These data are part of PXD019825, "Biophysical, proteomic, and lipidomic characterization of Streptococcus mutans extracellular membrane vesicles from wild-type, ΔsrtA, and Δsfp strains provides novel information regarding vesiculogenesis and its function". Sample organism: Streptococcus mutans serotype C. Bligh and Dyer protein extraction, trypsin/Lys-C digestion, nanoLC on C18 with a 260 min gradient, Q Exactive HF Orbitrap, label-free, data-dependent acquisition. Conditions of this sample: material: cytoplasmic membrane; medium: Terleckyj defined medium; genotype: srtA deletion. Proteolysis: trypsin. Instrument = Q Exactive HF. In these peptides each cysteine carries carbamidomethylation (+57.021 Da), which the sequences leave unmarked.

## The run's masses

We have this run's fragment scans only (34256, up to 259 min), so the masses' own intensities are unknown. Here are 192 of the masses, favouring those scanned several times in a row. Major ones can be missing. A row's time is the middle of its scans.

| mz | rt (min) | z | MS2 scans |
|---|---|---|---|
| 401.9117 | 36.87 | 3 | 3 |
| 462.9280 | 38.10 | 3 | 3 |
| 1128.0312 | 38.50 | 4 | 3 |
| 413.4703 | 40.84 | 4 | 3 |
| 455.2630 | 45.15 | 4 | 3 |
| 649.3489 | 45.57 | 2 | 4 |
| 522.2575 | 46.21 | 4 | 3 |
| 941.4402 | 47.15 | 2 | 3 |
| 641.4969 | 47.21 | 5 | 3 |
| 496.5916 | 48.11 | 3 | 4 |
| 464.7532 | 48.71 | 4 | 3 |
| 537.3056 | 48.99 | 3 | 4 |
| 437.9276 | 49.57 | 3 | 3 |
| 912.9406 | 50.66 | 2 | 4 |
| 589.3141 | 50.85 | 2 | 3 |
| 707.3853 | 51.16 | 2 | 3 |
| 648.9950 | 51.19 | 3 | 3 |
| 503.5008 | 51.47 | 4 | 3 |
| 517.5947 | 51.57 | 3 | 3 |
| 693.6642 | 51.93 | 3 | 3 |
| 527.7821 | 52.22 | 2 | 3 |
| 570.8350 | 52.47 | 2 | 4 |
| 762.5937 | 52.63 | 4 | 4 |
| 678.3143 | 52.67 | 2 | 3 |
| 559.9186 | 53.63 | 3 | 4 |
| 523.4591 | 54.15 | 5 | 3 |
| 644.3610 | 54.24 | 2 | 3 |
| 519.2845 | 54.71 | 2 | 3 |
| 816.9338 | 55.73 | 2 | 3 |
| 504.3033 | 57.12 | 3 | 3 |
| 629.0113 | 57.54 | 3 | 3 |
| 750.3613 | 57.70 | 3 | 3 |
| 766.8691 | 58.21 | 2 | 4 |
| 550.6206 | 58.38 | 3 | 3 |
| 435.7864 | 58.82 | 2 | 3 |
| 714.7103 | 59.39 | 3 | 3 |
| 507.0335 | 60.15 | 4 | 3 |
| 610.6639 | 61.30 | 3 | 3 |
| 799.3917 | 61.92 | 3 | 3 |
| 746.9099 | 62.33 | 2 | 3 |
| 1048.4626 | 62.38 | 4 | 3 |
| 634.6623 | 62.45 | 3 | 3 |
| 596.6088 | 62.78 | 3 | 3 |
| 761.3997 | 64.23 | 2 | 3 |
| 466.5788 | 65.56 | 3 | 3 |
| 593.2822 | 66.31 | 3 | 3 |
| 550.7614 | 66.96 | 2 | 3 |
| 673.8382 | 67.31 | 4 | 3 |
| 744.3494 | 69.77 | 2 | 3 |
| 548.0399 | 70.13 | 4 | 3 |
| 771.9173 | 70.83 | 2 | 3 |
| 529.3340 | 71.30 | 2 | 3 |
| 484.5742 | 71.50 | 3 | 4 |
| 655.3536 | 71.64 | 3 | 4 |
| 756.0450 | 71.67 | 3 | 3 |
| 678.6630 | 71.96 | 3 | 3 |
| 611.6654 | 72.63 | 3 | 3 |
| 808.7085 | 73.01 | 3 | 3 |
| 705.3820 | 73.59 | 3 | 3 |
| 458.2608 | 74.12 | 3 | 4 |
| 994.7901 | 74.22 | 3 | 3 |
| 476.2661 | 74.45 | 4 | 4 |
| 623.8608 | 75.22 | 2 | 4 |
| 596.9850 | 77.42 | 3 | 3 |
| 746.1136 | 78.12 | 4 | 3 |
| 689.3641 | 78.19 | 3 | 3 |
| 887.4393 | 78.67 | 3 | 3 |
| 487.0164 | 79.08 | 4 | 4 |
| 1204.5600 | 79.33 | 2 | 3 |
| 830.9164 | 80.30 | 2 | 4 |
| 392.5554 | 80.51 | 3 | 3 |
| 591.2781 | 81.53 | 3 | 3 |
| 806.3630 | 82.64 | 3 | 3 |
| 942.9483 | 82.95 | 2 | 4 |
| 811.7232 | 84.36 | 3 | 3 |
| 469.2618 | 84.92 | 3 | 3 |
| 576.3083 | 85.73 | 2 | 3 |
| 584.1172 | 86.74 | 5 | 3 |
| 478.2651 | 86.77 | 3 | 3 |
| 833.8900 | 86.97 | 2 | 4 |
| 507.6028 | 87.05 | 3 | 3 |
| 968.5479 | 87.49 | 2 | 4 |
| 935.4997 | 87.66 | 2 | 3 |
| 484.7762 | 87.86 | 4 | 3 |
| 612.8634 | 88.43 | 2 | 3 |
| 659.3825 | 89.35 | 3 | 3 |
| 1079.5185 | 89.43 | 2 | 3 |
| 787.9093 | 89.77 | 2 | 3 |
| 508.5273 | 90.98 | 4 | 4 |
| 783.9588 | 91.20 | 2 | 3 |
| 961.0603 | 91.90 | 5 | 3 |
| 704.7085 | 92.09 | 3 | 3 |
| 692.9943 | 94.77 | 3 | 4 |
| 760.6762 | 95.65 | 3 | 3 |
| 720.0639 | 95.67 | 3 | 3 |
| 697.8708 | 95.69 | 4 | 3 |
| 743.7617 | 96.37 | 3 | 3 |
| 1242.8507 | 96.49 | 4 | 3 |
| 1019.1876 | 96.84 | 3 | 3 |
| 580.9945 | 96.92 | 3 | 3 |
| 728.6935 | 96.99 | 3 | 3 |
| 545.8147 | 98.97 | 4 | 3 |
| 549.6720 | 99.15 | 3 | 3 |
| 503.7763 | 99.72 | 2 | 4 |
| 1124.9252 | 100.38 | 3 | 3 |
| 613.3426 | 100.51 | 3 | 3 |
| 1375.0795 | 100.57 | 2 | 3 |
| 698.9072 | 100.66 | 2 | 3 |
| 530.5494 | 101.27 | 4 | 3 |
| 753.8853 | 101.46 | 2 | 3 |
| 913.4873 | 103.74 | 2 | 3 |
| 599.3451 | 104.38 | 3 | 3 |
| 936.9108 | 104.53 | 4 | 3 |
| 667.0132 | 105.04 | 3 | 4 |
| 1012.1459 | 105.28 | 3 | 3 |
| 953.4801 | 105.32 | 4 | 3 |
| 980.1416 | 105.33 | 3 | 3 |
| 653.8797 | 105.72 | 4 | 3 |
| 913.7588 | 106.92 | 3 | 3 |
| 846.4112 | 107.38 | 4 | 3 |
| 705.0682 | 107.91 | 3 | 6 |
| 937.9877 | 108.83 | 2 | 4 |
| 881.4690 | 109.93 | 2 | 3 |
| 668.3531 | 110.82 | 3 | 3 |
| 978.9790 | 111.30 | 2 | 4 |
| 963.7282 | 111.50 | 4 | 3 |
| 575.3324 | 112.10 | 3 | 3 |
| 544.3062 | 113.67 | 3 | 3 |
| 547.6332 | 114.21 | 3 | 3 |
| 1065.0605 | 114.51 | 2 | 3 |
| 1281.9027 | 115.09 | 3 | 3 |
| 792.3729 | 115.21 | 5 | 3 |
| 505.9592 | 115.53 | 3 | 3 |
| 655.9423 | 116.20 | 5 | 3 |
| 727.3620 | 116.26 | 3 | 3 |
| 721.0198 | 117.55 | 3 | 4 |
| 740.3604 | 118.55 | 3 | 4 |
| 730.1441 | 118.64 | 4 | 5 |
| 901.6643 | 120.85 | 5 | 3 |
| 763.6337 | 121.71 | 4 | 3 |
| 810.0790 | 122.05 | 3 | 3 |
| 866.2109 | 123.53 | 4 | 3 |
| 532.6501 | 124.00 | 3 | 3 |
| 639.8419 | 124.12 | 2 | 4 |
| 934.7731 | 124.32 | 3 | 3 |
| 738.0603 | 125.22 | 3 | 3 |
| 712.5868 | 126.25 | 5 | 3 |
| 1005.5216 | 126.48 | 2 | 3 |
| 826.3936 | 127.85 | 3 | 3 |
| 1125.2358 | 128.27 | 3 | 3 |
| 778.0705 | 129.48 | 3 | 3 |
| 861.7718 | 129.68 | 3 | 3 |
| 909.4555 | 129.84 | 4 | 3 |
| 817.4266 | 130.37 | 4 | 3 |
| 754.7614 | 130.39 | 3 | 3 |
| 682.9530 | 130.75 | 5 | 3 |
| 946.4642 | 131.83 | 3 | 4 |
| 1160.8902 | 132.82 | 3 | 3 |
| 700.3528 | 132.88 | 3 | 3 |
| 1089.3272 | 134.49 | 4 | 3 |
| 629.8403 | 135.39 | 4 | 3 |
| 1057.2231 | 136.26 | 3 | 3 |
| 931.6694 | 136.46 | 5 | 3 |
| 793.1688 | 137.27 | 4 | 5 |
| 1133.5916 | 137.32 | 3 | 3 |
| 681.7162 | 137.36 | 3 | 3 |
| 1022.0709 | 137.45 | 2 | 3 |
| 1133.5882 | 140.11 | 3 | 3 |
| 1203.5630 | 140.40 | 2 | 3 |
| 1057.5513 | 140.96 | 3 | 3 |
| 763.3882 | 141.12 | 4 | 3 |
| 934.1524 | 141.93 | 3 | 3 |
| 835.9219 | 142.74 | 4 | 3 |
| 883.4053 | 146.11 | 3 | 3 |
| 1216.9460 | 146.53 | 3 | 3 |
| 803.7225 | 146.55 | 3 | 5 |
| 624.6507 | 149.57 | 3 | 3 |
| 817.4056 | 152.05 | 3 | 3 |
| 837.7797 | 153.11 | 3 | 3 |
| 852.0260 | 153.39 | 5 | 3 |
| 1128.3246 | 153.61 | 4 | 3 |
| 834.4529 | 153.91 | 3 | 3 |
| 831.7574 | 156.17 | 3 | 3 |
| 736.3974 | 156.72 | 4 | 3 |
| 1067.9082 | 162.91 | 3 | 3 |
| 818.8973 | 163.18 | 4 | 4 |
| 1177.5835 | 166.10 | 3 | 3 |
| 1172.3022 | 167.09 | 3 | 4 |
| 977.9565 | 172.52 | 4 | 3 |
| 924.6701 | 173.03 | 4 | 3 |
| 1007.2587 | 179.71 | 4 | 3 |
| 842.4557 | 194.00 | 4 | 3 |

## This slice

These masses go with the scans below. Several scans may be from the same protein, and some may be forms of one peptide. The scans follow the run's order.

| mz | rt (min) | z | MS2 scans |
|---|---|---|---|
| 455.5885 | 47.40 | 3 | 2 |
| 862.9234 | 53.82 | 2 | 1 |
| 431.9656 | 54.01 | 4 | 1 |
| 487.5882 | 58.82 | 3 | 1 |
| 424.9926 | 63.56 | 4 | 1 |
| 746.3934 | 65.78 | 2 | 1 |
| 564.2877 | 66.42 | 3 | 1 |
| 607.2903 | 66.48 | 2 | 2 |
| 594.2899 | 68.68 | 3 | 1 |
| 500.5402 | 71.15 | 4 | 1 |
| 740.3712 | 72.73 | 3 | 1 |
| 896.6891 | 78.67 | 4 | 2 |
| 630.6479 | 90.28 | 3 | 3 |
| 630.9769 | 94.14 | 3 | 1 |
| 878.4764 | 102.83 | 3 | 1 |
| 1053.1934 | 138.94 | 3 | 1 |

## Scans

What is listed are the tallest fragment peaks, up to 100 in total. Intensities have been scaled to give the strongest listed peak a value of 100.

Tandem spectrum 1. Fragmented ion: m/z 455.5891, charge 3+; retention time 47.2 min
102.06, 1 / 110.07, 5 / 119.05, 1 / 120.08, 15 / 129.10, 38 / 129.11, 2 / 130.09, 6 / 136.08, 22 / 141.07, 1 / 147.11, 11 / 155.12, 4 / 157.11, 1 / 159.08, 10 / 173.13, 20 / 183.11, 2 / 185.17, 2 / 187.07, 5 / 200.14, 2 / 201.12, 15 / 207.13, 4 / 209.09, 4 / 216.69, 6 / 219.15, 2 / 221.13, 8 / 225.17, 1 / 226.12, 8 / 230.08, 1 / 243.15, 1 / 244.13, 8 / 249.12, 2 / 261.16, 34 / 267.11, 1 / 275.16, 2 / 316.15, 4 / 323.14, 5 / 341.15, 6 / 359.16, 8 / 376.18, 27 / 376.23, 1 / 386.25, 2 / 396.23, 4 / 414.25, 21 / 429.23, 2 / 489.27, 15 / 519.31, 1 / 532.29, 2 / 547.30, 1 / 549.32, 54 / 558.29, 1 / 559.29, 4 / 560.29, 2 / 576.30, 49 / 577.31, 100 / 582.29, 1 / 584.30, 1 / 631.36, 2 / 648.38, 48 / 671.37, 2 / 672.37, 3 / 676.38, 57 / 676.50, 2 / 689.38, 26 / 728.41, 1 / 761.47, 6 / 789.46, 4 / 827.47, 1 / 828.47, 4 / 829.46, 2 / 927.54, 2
Rank 1: RLGSYVLSIDNK (99%)
Protein: NAD kinase (nadK, Q8DU98)
Marked peaks: 129.10 y1-H2O, 129.11 a1, 130.09 y1-NH3, 136.08 imm Y, 147.11 y1, 173.13 int LS-CO, 183.11 int LS-H2O, 201.12 int LS, 230.08 int DN, 243.15 y2-H2O, 244.13 y2-NH3, 261.16 y2, 316.15 int SID, 359.16 y3-NH3, 376.18 y3, 386.25 a4, 396.23 b4-H2O, 414.25 b4, 429.23 int LSID, 489.27 y4, 549.32 a5, 558.29 y5-H2O, 560.29 b5-NH3, 576.30 y5, 577.31 b5, 648.38 a6, 671.37 y6-H2O, 676.38 b6, 689.38 y6, 761.47 a7, 789.46 b7

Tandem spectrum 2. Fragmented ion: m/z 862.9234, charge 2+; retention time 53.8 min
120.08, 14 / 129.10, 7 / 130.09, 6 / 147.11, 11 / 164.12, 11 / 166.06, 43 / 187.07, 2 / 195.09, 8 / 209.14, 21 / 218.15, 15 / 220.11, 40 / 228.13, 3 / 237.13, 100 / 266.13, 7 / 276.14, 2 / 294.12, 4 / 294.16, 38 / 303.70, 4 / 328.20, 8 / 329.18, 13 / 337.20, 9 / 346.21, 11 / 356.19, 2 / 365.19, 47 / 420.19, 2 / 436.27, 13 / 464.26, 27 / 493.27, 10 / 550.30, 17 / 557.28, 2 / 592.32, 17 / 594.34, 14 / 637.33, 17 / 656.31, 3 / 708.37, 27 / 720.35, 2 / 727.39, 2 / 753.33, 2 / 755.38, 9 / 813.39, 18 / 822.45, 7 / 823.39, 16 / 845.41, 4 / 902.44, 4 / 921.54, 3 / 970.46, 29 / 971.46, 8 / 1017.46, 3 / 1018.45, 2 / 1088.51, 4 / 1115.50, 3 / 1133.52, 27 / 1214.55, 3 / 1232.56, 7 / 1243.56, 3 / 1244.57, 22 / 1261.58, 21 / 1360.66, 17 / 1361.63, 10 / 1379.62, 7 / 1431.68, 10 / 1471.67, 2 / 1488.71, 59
Rank 1: VHGAVQYFDASGFQAK (99%)
Protein: dextransucrase (IGS65_003205, A0AAX1K432)
Marked peaks: 120.08 imm F, 129.10 y1-H2O, 130.09 y1-NH3, 147.11 y1, 187.07 int DA, 195.09 int HG, 209.14 a2, 218.15 y2, 228.13 int VQ, 237.13 b2, 266.13 int HGA, 276.14 b3-H2O, 294.16 b3, 328.20 y3-H2O, 329.18 y3-NH3, 337.20 a4, 346.21 y3, 356.19 int GAVQ, 365.19 b4, 420.19 int SGFQ, 436.27 a5, 464.26 b5, 550.30 y5, 592.32 b6, 637.33 y6, 708.37 y7, 755.38 b7, 813.39 y15++, 823.39 y8, 902.44 b8, 970.46 y9, 1017.46 b9, 1088.51 b10, 1115.50 y10-H2O, 1133.52 y10, 1214.55 b12-H2O, 1232.56 b12, 1243.56 y11-H2O, 1244.57 y11-NH3, 1261.58 y11, 1360.66 y12, 1361.63 b13-H2O, 1379.62 b13, 1431.68 y13, 1471.67 y14-NH3, 1488.71 y14

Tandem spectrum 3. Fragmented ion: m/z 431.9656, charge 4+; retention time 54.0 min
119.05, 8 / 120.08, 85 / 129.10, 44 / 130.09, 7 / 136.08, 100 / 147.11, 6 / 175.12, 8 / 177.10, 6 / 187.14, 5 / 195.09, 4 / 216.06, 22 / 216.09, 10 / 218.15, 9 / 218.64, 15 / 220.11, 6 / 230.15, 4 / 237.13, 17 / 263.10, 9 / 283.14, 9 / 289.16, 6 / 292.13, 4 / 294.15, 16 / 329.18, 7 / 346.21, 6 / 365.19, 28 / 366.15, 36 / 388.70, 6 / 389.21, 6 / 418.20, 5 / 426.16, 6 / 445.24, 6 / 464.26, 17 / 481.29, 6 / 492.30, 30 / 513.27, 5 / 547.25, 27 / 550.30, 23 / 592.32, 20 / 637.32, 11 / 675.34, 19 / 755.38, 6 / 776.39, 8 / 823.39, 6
The same neutral mass as scan 2, in a different charge state and at about the same time. Recurring here: that scan's b6, b7, y1, y2, y3, y5, y6 and y8.
Rank 1: VHGAVQYFDASGFQAK (99%)
Protein: dextransucrase (IGS65_003205, A0AAX1K432)
Marked peaks: 120.08 imm F, 129.10 y1-H2O, 130.09 y1-NH3, 136.08 imm Y, 147.11 y1, 195.09 int HG, 218.15 y2, 237.13 b2, 263.10 int FD, 292.13 int QY, 294.15 b3, 329.18 y3-NH3, 346.21 y3, 365.19 b4, 464.26 b5, 550.30 y5, 592.32 b6, 637.32 y6, 755.38 b7, 823.39 y8

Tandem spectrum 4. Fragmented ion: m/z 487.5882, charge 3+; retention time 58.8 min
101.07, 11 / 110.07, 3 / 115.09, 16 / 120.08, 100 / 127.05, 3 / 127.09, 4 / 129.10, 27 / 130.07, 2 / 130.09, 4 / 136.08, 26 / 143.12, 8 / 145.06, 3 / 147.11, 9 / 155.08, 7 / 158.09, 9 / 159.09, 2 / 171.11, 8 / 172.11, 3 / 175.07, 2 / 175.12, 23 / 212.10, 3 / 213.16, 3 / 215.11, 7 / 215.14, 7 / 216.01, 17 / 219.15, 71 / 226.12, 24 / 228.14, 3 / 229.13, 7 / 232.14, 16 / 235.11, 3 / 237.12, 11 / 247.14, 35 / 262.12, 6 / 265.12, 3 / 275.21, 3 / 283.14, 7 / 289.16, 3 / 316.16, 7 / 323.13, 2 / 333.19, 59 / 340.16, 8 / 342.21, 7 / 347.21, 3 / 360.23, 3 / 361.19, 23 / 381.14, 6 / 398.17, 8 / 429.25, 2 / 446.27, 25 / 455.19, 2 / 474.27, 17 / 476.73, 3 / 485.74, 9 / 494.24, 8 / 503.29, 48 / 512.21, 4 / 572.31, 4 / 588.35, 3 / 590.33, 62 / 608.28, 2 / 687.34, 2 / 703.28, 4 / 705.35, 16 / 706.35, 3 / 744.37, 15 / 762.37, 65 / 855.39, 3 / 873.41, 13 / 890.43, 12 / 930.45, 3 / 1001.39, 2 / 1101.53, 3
Rank 1: FVIGGPQGDSGLTGR (99%)
Protein: S-adenosylmethionine synthase (metK, Q8DT23)
Marked peaks: 101.07 imm Q, 120.08 imm F, 127.05 int SG-H2O, 127.09 int GP-CO, 143.12 int IG-CO, 145.06 int SG, 155.08 int GP, 158.09 y1-NH3, 171.11 int IG, 175.12 y1, 212.10 int GGP, 213.16 int VI, 215.11 y2-NH3, 215.14 int LT, 219.15 a2, 226.12 int PQ, 228.14 int IGG, 229.13 b2-H2O, 232.14 y2, 247.14 b2, 283.14 int GPQ, 316.16 y3-NH3, 333.19 y3, 340.16 int GGPQ, 342.21 b3-H2O, 360.23 b3, 398.17 int PQGD, 429.25 y4-NH3, 446.27 y4, 474.27 b5, 485.74 y10-NH3++, 494.24 y10++, 503.29 y5, 572.31 y6-H2O, 590.33 y6, 687.34 y7-H2O, 705.35 y7, 744.37 y8-H2O, 762.37 y8, 873.41 y9-NH3, 890.43 y9, 1101.53 y12

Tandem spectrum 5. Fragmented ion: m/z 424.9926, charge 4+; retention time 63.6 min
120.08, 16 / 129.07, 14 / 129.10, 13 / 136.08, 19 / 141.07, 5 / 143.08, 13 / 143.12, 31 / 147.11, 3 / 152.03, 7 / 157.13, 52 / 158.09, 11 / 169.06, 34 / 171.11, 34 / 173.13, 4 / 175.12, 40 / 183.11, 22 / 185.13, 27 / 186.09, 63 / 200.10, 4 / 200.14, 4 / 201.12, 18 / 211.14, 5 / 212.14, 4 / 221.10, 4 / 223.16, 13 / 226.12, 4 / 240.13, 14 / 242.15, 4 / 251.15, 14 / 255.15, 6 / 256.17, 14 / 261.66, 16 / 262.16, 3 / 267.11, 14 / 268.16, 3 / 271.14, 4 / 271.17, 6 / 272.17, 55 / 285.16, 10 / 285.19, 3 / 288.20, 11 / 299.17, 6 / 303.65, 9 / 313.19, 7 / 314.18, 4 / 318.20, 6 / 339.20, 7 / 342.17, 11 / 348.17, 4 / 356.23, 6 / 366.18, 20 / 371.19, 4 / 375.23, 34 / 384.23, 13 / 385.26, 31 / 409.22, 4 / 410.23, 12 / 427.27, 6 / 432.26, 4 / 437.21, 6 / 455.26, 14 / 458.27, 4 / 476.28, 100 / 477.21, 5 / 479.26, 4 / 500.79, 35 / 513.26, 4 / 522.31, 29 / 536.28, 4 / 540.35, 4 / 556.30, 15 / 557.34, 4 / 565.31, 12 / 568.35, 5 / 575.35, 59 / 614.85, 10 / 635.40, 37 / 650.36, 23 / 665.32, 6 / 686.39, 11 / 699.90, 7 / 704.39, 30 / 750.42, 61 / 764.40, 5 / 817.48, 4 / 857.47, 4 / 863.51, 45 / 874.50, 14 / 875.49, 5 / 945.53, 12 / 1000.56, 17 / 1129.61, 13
Rank 1: IGQVAVEHLDLHLPR (99%)
Protein: DnaD domain protein (IGS65_009010, A0AAX1K375)
Marked peaks: 143.12 a2, 158.09 y1-NH3, 171.11 b2, 175.12 y1, 186.09 int GQ, 211.14 int LP, 223.16 int HL-CO, 251.15 int HL, 255.15 y2-NH3, 261.66 y4++, 267.11 int EH, 271.17 a3, 272.17 y2, 285.16 int GQV, 299.17 b3, 318.20 y5++, 348.17 int VEH-H2O, 366.18 int VEH, 385.26 y3, 409.22 b8-NH3++, 410.23 y10+++, 432.26 y7++, 437.21 int AVEH, 479.26 int VEHL, 500.79 y8++, 522.31 y4, 540.35 a6, 556.30 y9-H2O++, 565.31 y9++, 568.35 b6, 614.85 y10++, 635.40 y5, 650.36 y11++, 699.90 y12++, 704.39 b13-H2O++, 750.42 y6, 863.51 y7, 1000.56 y8, 1129.61 y9
Looks chimeric with: ALAAAGLEVTSIR (3+), giving 185.13 b2, 256.17 b3, 288.20 y2, 375.23 y3, 455.26 b6, 476.28 y4, 575.35 y5, 874.50 y8, 945.53 y9

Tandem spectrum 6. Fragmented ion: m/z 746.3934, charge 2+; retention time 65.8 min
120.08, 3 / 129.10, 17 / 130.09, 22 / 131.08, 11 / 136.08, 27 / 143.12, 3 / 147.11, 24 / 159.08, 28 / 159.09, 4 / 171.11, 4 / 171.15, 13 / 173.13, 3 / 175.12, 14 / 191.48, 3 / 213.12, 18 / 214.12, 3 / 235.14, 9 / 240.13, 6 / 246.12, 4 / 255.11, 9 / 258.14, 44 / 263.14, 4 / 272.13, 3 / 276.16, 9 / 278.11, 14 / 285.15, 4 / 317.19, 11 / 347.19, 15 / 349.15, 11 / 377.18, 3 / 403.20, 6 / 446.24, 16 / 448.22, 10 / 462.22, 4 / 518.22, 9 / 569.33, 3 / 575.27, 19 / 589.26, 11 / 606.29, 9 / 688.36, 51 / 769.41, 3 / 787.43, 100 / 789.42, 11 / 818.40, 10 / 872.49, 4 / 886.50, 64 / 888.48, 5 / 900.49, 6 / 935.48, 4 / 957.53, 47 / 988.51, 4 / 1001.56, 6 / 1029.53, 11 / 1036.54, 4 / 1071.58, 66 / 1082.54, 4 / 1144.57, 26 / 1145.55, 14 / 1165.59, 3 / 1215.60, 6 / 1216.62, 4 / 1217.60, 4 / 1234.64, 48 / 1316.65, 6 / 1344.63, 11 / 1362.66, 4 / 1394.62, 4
Rank 1: SAVYNAVVLEEAAR (99%)
Protein: L-ribulose-5-phosphate 4-epimerase (IGS65_006485, A0AAX1K0T5)
Marked peaks: 131.08 a2, 136.08 imm Y, 143.12 int AV-CO, 159.08 b2, 171.11 int AV, 175.12 y1, 235.14 int VY-CO, 240.13 b3-H2O, 258.14 b3, 263.14 int VY, 278.11 int YN, 285.15 int NAV, 317.19 y3, 349.15 int YNA, 377.18 int VYN, 403.20 b4-H2O, 446.24 y4, 448.22 int AVYN, 518.22 b5-NH3, 575.27 y5, 589.26 b6-NH3, 606.29 b6, 688.36 y6, 787.43 y7, 886.50 y8, 957.53 y9, 1029.53 b10-NH3, 1071.58 y10, 1217.60 y11-NH3, 1234.64 y11

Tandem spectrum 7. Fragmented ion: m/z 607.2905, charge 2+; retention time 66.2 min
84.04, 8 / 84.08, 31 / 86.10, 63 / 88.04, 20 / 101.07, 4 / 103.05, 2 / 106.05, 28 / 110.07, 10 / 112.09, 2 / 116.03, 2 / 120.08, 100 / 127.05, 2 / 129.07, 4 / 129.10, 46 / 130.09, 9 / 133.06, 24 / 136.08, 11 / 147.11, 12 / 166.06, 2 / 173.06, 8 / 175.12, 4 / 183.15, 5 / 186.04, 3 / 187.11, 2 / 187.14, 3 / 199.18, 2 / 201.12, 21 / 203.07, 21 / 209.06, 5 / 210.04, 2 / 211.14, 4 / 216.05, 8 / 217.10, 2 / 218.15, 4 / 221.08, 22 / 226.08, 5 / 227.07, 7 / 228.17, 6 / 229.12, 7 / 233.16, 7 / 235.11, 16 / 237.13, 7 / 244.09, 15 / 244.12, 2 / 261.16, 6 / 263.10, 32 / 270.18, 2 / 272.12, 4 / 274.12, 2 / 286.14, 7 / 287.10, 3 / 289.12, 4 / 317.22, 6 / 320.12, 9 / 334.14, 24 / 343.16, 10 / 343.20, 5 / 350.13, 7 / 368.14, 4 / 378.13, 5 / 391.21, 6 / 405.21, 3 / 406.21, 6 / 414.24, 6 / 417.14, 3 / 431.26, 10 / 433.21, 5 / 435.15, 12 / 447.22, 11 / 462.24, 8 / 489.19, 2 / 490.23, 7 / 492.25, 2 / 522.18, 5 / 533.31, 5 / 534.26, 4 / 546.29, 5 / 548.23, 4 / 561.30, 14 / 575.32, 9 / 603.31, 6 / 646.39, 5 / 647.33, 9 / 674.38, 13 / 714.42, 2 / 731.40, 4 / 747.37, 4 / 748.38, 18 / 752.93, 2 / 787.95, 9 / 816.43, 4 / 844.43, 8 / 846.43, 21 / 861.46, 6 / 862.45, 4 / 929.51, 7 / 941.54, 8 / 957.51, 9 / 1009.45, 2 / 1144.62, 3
Rank 1: VKDAFIGDFDS (99%)
Protein: NAD kinase (nadK, Q8DU98)
Marked peaks: 84.08 imm K-NH3, 86.10 imm L/I, 88.04 y1-H2O, 106.05 y1, 120.08 imm F, 203.07 y2-H2O, 211.14 b2-NH3, 221.08 y2, 228.17 b2, 286.14 int IGD, 320.12 int GDF, 334.14 int DAF, 343.20 b3, 350.13 y3-H2O, 368.14 y3, 378.13 int DFD, 414.24 b4, 433.21 int FIGD, 435.15 int GDFD, 447.22 int DAFI, 462.24 int KDAF, 522.18 y5-H2O, 533.31 a5, 561.30 b5, 646.39 a6, 674.38 b6, 731.40 b7, 846.43 b8

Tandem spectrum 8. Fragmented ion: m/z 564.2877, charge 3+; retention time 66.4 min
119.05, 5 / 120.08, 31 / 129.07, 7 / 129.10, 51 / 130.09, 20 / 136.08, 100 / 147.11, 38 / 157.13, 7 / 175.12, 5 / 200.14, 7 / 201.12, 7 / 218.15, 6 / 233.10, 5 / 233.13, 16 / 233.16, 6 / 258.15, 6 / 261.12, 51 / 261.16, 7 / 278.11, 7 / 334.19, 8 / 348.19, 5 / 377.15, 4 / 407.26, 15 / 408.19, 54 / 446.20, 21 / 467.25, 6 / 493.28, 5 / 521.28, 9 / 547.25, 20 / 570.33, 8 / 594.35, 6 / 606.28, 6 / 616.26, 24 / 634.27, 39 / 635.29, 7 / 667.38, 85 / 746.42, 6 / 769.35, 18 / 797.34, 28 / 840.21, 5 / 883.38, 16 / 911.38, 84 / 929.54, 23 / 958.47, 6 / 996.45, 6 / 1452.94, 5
Rank 1: SRSDTSYNIPYFIK (99%)
Protein: Surfactin synthetase (bacA2, Q8DTJ7)
Marked peaks: 120.08 imm F, 129.10 y1-H2O, 130.09 y1-NH3, 136.08 imm Y, 147.11 y1, 233.13 int PY-CO, 261.12 int PY, 278.11 int YN, 334.19 y5++, 407.26 y3, 408.19 int PYF, 446.20 b4, 521.28 int IPYF, 547.25 b5, 570.33 y4, 616.26 b6-H2O, 634.27 b6, 667.38 y5, 769.35 a7, 797.34 b7, 883.38 a8, 911.38 b8

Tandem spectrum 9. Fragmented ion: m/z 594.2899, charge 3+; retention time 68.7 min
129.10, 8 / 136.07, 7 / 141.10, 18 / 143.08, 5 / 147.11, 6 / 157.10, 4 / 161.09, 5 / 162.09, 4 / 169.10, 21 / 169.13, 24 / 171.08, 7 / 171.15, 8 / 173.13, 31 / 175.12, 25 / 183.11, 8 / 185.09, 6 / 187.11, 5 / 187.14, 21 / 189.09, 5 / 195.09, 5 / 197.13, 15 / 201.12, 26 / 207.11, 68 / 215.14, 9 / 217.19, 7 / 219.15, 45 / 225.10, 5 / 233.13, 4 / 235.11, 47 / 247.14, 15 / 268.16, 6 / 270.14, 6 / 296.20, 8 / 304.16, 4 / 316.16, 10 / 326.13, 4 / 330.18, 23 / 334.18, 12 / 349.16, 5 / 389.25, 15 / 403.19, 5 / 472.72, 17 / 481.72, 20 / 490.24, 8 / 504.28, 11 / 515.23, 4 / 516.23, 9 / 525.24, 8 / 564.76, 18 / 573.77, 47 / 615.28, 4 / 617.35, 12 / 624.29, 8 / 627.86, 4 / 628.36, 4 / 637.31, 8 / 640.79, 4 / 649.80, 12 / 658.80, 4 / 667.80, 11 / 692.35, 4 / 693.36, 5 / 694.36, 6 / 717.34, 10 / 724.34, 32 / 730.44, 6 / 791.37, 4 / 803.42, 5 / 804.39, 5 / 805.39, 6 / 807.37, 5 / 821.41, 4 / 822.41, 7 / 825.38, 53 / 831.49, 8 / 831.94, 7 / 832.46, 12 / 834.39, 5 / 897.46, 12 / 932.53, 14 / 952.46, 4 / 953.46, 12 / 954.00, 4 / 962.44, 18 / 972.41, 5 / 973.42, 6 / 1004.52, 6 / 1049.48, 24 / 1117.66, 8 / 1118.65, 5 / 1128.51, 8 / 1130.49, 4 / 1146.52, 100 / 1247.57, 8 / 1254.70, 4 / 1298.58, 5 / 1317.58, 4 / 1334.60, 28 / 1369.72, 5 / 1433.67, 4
Rank 1: ISFVSTPSHTSFWER (90%)
Protein: NAD kinase (nadK, Q8DU98)
Marked peaks: 157.10 int PS-CO, 161.09 int ST-CO, 169.10 int VS-H2O, 171.08 int ST-H2O, 173.13 a2, 175.12 y1, 183.11 b2-H2O, 185.09 int PS, 187.11 int VS, 189.09 int ST, 201.12 b2, 207.11 int SF-CO, 219.15 int FV-CO, 225.10 int SH, 235.11 int SF, 247.14 int FV, 304.16 y2, 316.16 int SFV-H2O, 330.18 b3-H2O, 334.18 int SFV, 472.72 y7-H2O++, 481.72 y7++, 490.24 y3, 516.23 y8-H2O++, 525.24 y8++, 564.76 y9-H2O++, 573.77 y9++, 615.28 y10-H2O++, 624.29 y10++, 637.31 y4, 658.80 y11-H2O++, 667.80 y11++, 717.34 y12++, 724.34 y5, 807.37 y6-H2O, 825.38 y6, 834.39 y14++, 962.44 y7, 1049.48 y8, 1128.51 y9-H2O, 1146.52 y9, 1247.57 y10, 1317.58 y11-NH3, 1334.60 y11, 1433.67 y12

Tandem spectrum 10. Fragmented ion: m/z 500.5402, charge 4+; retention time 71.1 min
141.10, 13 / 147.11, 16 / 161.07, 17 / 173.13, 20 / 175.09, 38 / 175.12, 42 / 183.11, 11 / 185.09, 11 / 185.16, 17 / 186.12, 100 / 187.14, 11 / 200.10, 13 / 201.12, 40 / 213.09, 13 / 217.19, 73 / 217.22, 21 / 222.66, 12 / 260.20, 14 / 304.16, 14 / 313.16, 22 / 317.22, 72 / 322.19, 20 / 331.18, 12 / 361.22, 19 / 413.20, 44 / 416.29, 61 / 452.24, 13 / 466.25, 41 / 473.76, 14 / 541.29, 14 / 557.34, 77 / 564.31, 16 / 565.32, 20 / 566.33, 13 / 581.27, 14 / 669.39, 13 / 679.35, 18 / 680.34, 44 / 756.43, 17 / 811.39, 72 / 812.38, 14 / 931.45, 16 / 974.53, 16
Rank 1: KAEVQLAYAIGVAQPVSVR (90%)
Protein: S-adenosylmethionine synthase (metK, Q8DT23)
Marked peaks: 175.12 y1, 183.11 b2-NH3, 361.22 y3, 557.34 y5, 564.31 b11-NH3++, 669.39 b6, 756.43 y7, 974.53 b9

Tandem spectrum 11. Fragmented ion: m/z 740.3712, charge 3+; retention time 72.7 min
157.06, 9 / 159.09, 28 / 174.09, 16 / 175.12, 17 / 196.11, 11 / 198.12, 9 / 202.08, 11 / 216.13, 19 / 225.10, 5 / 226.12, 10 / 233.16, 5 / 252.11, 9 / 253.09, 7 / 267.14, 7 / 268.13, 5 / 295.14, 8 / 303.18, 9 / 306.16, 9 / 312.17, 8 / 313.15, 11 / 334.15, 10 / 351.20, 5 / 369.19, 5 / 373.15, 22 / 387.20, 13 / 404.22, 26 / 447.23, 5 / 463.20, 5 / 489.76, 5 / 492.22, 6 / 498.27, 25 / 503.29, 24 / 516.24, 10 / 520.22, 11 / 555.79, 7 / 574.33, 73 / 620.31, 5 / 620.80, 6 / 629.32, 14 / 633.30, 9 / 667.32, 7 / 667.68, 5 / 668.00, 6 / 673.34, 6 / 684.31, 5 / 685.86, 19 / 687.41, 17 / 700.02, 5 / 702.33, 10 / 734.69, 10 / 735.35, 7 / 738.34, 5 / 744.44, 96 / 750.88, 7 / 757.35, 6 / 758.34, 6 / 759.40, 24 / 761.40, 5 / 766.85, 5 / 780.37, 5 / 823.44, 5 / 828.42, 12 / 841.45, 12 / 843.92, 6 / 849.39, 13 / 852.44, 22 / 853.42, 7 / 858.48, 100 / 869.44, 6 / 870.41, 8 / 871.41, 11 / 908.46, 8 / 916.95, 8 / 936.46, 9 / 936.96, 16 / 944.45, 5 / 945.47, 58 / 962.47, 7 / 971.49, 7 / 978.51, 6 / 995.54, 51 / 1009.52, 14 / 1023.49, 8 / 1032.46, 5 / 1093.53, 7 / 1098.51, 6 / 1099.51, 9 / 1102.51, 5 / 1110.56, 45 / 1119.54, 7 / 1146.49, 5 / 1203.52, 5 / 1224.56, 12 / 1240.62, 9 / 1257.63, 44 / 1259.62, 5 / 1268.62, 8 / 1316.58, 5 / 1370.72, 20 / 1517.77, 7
Rank 1: NSKGEWFLFDHNGIAVTGAR (99%)
Protein: dextransucrase (IGS65_003205, A0AAX1K432)
Marked peaks: 159.09 imm W, 174.09 a2, 175.12 y1, 198.12 int SK-H2O, 202.08 b2, 216.13 int SK, 225.10 int DH-CO, 252.11 int HN, 253.09 int DH, 303.18 y3, 306.16 int WF-CO, 312.17 b3-H2O, 313.15 b3-NH3, 334.15 int WF, 369.19 b4-H2O, 373.15 int GEW, 387.20 b4, 404.22 y4, 463.20 int EWF, 489.76 y10-NH3++, 498.27 y10++, 503.29 y5, 516.24 b5, 520.22 int GEWF, 555.79 y11++, 574.33 y6, 620.31 y12-H2O++, 620.80 y12-NH3++, 629.32 y12++, 684.31 b6-H2O, 685.86 y13++, 687.41 y7, 702.33 b6, 734.69 prec-NH3+++, 738.34 b12++, 744.44 y8, 750.88 y14-NH3++, 758.34 b13-NH3++, 759.40 y14++, 766.85 b13++, 841.45 y9-NH3, 843.92 y15-NH3++, 849.39 b7, 852.44 y15++, 858.48 y9, 916.95 y16++, 936.46 y17-H2O++, 936.96 y17-NH3++, 944.45 b8-H2O, 945.47 y17++, 962.47 b8, 978.51 y10-NH3, 995.54 y10, 1009.52 y18++, 1093.53 y11-NH3, 1110.56 y11, 1224.56 b10, 1240.62 y12-NH3, 1257.63 y12, 1370.72 y13, 1517.77 y14

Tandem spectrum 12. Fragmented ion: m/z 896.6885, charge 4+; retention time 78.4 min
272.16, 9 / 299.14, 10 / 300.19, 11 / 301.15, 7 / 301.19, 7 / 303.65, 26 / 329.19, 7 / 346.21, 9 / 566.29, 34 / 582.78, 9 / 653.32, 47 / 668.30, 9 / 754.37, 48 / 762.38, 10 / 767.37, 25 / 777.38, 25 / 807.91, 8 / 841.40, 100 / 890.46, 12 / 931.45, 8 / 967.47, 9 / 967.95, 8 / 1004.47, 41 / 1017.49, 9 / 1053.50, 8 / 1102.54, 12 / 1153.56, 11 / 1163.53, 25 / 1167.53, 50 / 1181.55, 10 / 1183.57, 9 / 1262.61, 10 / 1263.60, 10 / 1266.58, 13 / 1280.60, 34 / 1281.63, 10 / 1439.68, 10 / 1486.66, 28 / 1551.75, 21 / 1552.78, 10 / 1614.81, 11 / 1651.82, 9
Rank 1: SLVNPNHGTSSSVTGLVFDGKGYVYYSTSGYQAK (90%)
Protein: dextransucrase (IGS65_003205, A0AAX1K432)
Marked peaks: 272.16 int TGL, 300.19 b3, 301.15 int DGK, 329.19 y3-NH3, 346.21 y3, 566.29 y5, 653.32 y6, 754.37 y7, 762.38 b7, 841.40 y8, 890.46 b18-H2O++, 967.47 y17++, 1004.47 y9, 1153.56 a12, 1163.53 b12-H2O, 1167.53 y10, 1181.55 b12, 1262.61 b13-H2O, 1263.60 b13-NH3, 1266.58 y11, 1280.60 b13, 1281.63 b25-H2O++, 1486.66 y13, 1551.75 b16, 1614.81 y14

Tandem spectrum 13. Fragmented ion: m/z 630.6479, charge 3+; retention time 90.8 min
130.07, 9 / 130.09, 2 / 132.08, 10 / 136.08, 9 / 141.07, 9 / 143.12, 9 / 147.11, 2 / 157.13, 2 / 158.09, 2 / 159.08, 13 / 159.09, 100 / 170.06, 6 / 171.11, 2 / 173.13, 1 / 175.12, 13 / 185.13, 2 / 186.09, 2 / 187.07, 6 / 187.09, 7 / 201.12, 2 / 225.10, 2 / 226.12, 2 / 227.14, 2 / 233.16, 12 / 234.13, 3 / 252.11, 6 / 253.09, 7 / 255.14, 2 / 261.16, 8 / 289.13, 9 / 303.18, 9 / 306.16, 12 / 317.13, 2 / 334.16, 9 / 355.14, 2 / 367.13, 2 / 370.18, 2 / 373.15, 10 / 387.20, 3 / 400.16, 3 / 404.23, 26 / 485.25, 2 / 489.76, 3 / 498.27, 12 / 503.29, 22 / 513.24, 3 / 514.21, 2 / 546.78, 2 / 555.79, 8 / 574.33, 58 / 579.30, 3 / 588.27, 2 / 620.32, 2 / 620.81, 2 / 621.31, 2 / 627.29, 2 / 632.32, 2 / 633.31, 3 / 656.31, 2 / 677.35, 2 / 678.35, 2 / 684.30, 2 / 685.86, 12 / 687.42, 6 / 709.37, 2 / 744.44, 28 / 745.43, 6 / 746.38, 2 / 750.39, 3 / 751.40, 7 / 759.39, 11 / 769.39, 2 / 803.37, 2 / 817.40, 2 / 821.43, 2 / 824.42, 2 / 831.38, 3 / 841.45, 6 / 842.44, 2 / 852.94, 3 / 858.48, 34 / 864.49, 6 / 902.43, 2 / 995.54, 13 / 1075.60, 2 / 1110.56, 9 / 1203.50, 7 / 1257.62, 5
Against scan 11, this peptide measures about 329.17 Da lighter. Shared peaks include scan 11's y9, y10, y10++, y11, y11++, y12, y13++ and y14++. Moved by the same mass: scan 11's b5 to 187.07 (b2 here), b6 to 373.15 (b3 here), b8 to 633.31 (b5 here).
Rank 1: GEWFLFDHNGIAVTGAR (99%)
Protein: dextransucrase (IGS65_003205, A0AAX1K432)
Marked peaks: 143.12 int GI-CO, 157.13 int IA-CO, 158.09 y1-NH3, 159.08 a2, 159.09 imm W, 171.11 int GI, 173.13 int VT-CO, 175.12 y1, 185.13 int IA, 187.07 b2, 201.12 int VT, 225.10 int DH-CO, 233.16 int FL-CO, 252.11 int HN, 253.09 int DH, 261.16 int FL, 303.18 y3, 306.16 int WF-CO, 334.16 int WF, 355.14 b3-H2O, 367.13 int DHN, 373.15 b3, 387.20 y4-NH3, 400.16 int FDH, 404.23 y4, 489.76 y10-NH3++, 498.27 y10++, 503.29 y5, 513.24 int LFDH, 514.21 int FDHN, 546.78 y11-H2O++, 555.79 y11++, 574.33 y6, 620.32 y12-H2O++, 620.81 y12-NH3++, 621.31 y12-NH3++ isotope, 633.31 b5, 677.35 y13-NH3++, 685.86 y13++, 687.42 y7, 744.44 y8, 750.39 y14-H2O++, 759.39 y14++, 841.45 y9-NH3, 858.48 y9, 995.54 y10, 1110.56 y11, 1203.50 b10, 1257.62 y12

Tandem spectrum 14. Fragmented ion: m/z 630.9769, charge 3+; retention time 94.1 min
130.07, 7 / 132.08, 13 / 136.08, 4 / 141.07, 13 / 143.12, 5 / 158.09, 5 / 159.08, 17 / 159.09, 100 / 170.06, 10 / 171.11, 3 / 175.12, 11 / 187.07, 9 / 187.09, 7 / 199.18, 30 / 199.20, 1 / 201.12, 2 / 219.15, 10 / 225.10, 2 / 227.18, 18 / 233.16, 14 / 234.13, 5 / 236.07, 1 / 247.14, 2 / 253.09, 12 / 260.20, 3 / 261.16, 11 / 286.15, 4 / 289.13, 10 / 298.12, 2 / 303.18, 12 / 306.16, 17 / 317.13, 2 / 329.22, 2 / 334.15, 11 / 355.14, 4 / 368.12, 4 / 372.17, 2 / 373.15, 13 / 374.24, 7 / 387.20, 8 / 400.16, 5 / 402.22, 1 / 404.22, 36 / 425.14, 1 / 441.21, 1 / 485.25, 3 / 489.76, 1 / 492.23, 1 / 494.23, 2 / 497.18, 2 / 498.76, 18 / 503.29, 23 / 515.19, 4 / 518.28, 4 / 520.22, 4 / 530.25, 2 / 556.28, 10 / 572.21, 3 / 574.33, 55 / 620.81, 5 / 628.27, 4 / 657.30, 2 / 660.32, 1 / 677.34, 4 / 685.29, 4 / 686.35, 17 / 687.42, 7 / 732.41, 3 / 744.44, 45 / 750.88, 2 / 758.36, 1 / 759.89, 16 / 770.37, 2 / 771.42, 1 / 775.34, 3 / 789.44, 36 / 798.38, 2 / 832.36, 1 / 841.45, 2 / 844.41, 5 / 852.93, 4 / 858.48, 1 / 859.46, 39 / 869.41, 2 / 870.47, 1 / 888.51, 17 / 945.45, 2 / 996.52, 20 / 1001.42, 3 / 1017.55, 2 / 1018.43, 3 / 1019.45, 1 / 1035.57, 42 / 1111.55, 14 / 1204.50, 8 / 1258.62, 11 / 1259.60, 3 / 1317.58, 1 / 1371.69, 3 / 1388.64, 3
Against scan 13, this peptide measures about 0.99 Da heavier. Shared peaks include scan 13's b3, y1, y3, y4, y5, y6, y7 and y8. Shifted by that mass, divided by the ion's charge: that scan's b10 to 1204.50, y9 to 859.46, y10 to 996.52, y10++ to 498.76, y11 to 1111.55.
Rank 1: GEWFLFDHN(deam)GIAVTGAR (99%)
Protein: dextransucrase (IGS65_003205, A0AAX1K432)
Marked peaks: 143.12 int GI-CO, 158.09 y1-NH3, 159.08 a2, 159.09 imm W, 171.11 int GI, 175.12 y1, 187.07 b2, 201.12 int VT, 225.10 int DH-CO, 233.16 int FL-CO, 253.09 int DH, 261.16 int FL, 286.15 y3-NH3, 303.18 y3, 306.16 int WF-CO, 334.15 int WF, 355.14 b3-H2O, 368.12 int DHN(deam), 373.15 b3, 387.20 y4-NH3, 400.16 int FDH, 404.22 y4, 425.14 int DHN(deam)G, 489.76 y10-H2O++, 492.23 a4, 498.76 y10++, 503.29 y5, 515.19 int FDHN(deam), 520.22 b4, 556.28 y11++, 574.33 y6, 620.81 y12-H2O++, 686.35 y13++, 687.42 y7, 744.44 y8, 750.88 y14-H2O++, 759.89 y14++, 841.45 y9-H2O, 844.41 y15-NH3++, 852.93 y15++, 859.46 y9, 996.52 y10, 1111.55 y11, 1204.50 b10, 1258.62 y12, 1317.58 b11, 1371.69 y13, 1388.64 b12

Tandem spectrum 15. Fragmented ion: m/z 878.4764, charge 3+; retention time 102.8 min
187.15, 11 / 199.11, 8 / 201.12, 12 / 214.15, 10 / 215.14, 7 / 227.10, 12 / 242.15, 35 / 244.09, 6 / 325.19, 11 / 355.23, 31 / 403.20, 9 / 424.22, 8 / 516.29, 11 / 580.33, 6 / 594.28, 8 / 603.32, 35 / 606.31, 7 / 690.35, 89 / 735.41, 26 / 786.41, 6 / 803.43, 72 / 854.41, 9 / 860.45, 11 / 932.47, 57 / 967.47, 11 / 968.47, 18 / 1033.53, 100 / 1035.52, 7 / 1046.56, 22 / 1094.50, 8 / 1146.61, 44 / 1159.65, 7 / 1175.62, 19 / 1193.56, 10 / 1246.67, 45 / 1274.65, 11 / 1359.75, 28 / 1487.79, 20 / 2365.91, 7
Rank 1: SLGGAVLHPTIEALQLTEISSLNNR (99%)
Protein: NAD kinase (nadK, Q8DU98)
Marked peaks: 187.15 int TI-CO, 199.11 int PT, 201.12 b2, 214.15 int LQ-CO, 215.14 int TI, 242.15 int LQ, 355.23 int LQL, 403.20 y3, 516.29 y4, 603.32 y5, 690.35 y6, 735.41 b8, 786.41 y7-NH3, 803.43 y7, 932.47 y8, 1033.53 y9, 1146.61 y10, 1175.62 b12, 1246.67 b13, 1274.65 y11, 1359.75 b14, 1487.79 b15

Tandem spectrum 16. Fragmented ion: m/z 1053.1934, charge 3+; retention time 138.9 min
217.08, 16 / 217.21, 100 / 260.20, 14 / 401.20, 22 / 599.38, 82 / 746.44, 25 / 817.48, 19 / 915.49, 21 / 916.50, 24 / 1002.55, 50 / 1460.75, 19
Rank 1: IADTPGFSSLDYEITSSEELNAAFPELLK (90%)
Protein: Small ribosomal subunit biogenesis GTPase RsgA (rsgA, Q8DVW1)
Marked peaks: 217.08 int DT, 260.20 y2, 401.20 b4, 599.38 y5, 746.44 y6, 817.48 y7, 1002.55 y9, 1460.75 y13

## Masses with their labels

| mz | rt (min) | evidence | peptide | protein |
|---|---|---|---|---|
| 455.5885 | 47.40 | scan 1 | RLGSYVLSIDNK | nadK |
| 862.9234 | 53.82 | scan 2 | VHGAVQYFDASGFQAK | dextransucrase (A0AAX1K432) |
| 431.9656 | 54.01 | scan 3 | VHGAVQYFDASGFQAK | dextransucrase (A0AAX1K432) |
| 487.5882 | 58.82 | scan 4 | FVIGGPQGDSGLTGR | metK |
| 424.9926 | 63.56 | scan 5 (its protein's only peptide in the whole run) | IGQVAVEHLDLHLPR | DnaD domain protein (A0AAX1K375) (rests on one peptide) |
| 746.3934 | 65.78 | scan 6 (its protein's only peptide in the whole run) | SAVYNAVVLEEAAR | L-ribulose-5-phosphate 4-epimerase (A0AAX1K0T5) (rests on one peptide) |
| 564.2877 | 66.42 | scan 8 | SRSDTSYNIPYFIK | bacA2 |
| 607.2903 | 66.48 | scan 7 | VKDAFIGDFDS | nadK |
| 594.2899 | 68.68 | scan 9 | ISFVSTPSHTSFWER | nadK |
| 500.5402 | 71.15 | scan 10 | KAEVQLAYAIGVAQPVSVR | metK |
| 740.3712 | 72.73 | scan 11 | NSKGEWFLFDHNGIAVTGAR | dextransucrase (A0AAX1K432) |
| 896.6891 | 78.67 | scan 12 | SLVNPNHGTSSSVTGLVFDGKGYVYYSTSGYQAK | dextransucrase (A0AAX1K432) |
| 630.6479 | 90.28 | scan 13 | GEWFLFDHNGIAVTGAR | dextransucrase (A0AAX1K432) |
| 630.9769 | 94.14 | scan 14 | GEWFLFDHN(deam)GIAVTGAR | dextransucrase (A0AAX1K432) |
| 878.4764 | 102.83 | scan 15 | SLGGAVLHPTIEALQLTEISSLNNR | nadK |
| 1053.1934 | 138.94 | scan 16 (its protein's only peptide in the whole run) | IADTPGFSSLDYEITSSEELNAAFPELLK | rsgA (rests on one peptide) |

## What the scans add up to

- Scans 1, 7, 9 and 15: 4 peptides of NAD kinase (nadK, Q8DU98). These scans cover residues 175-199, 222-233 and 252-277 of its 277 residues.
- Scans 2, 3, 11, 12, 13 and 14: 4 peptides of dextransucrase (IGS65_003205, A0AAX1K432). These scans cover residues 1083-1116, 1204-1219 and 1313-1332 of its 1455 residues.
- Scans 4 and 10: 2 peptides of S-adenosylmethionine synthase (metK, Q8DT23). These scans cover residues 243-257 and 306-324 of its 397 residues.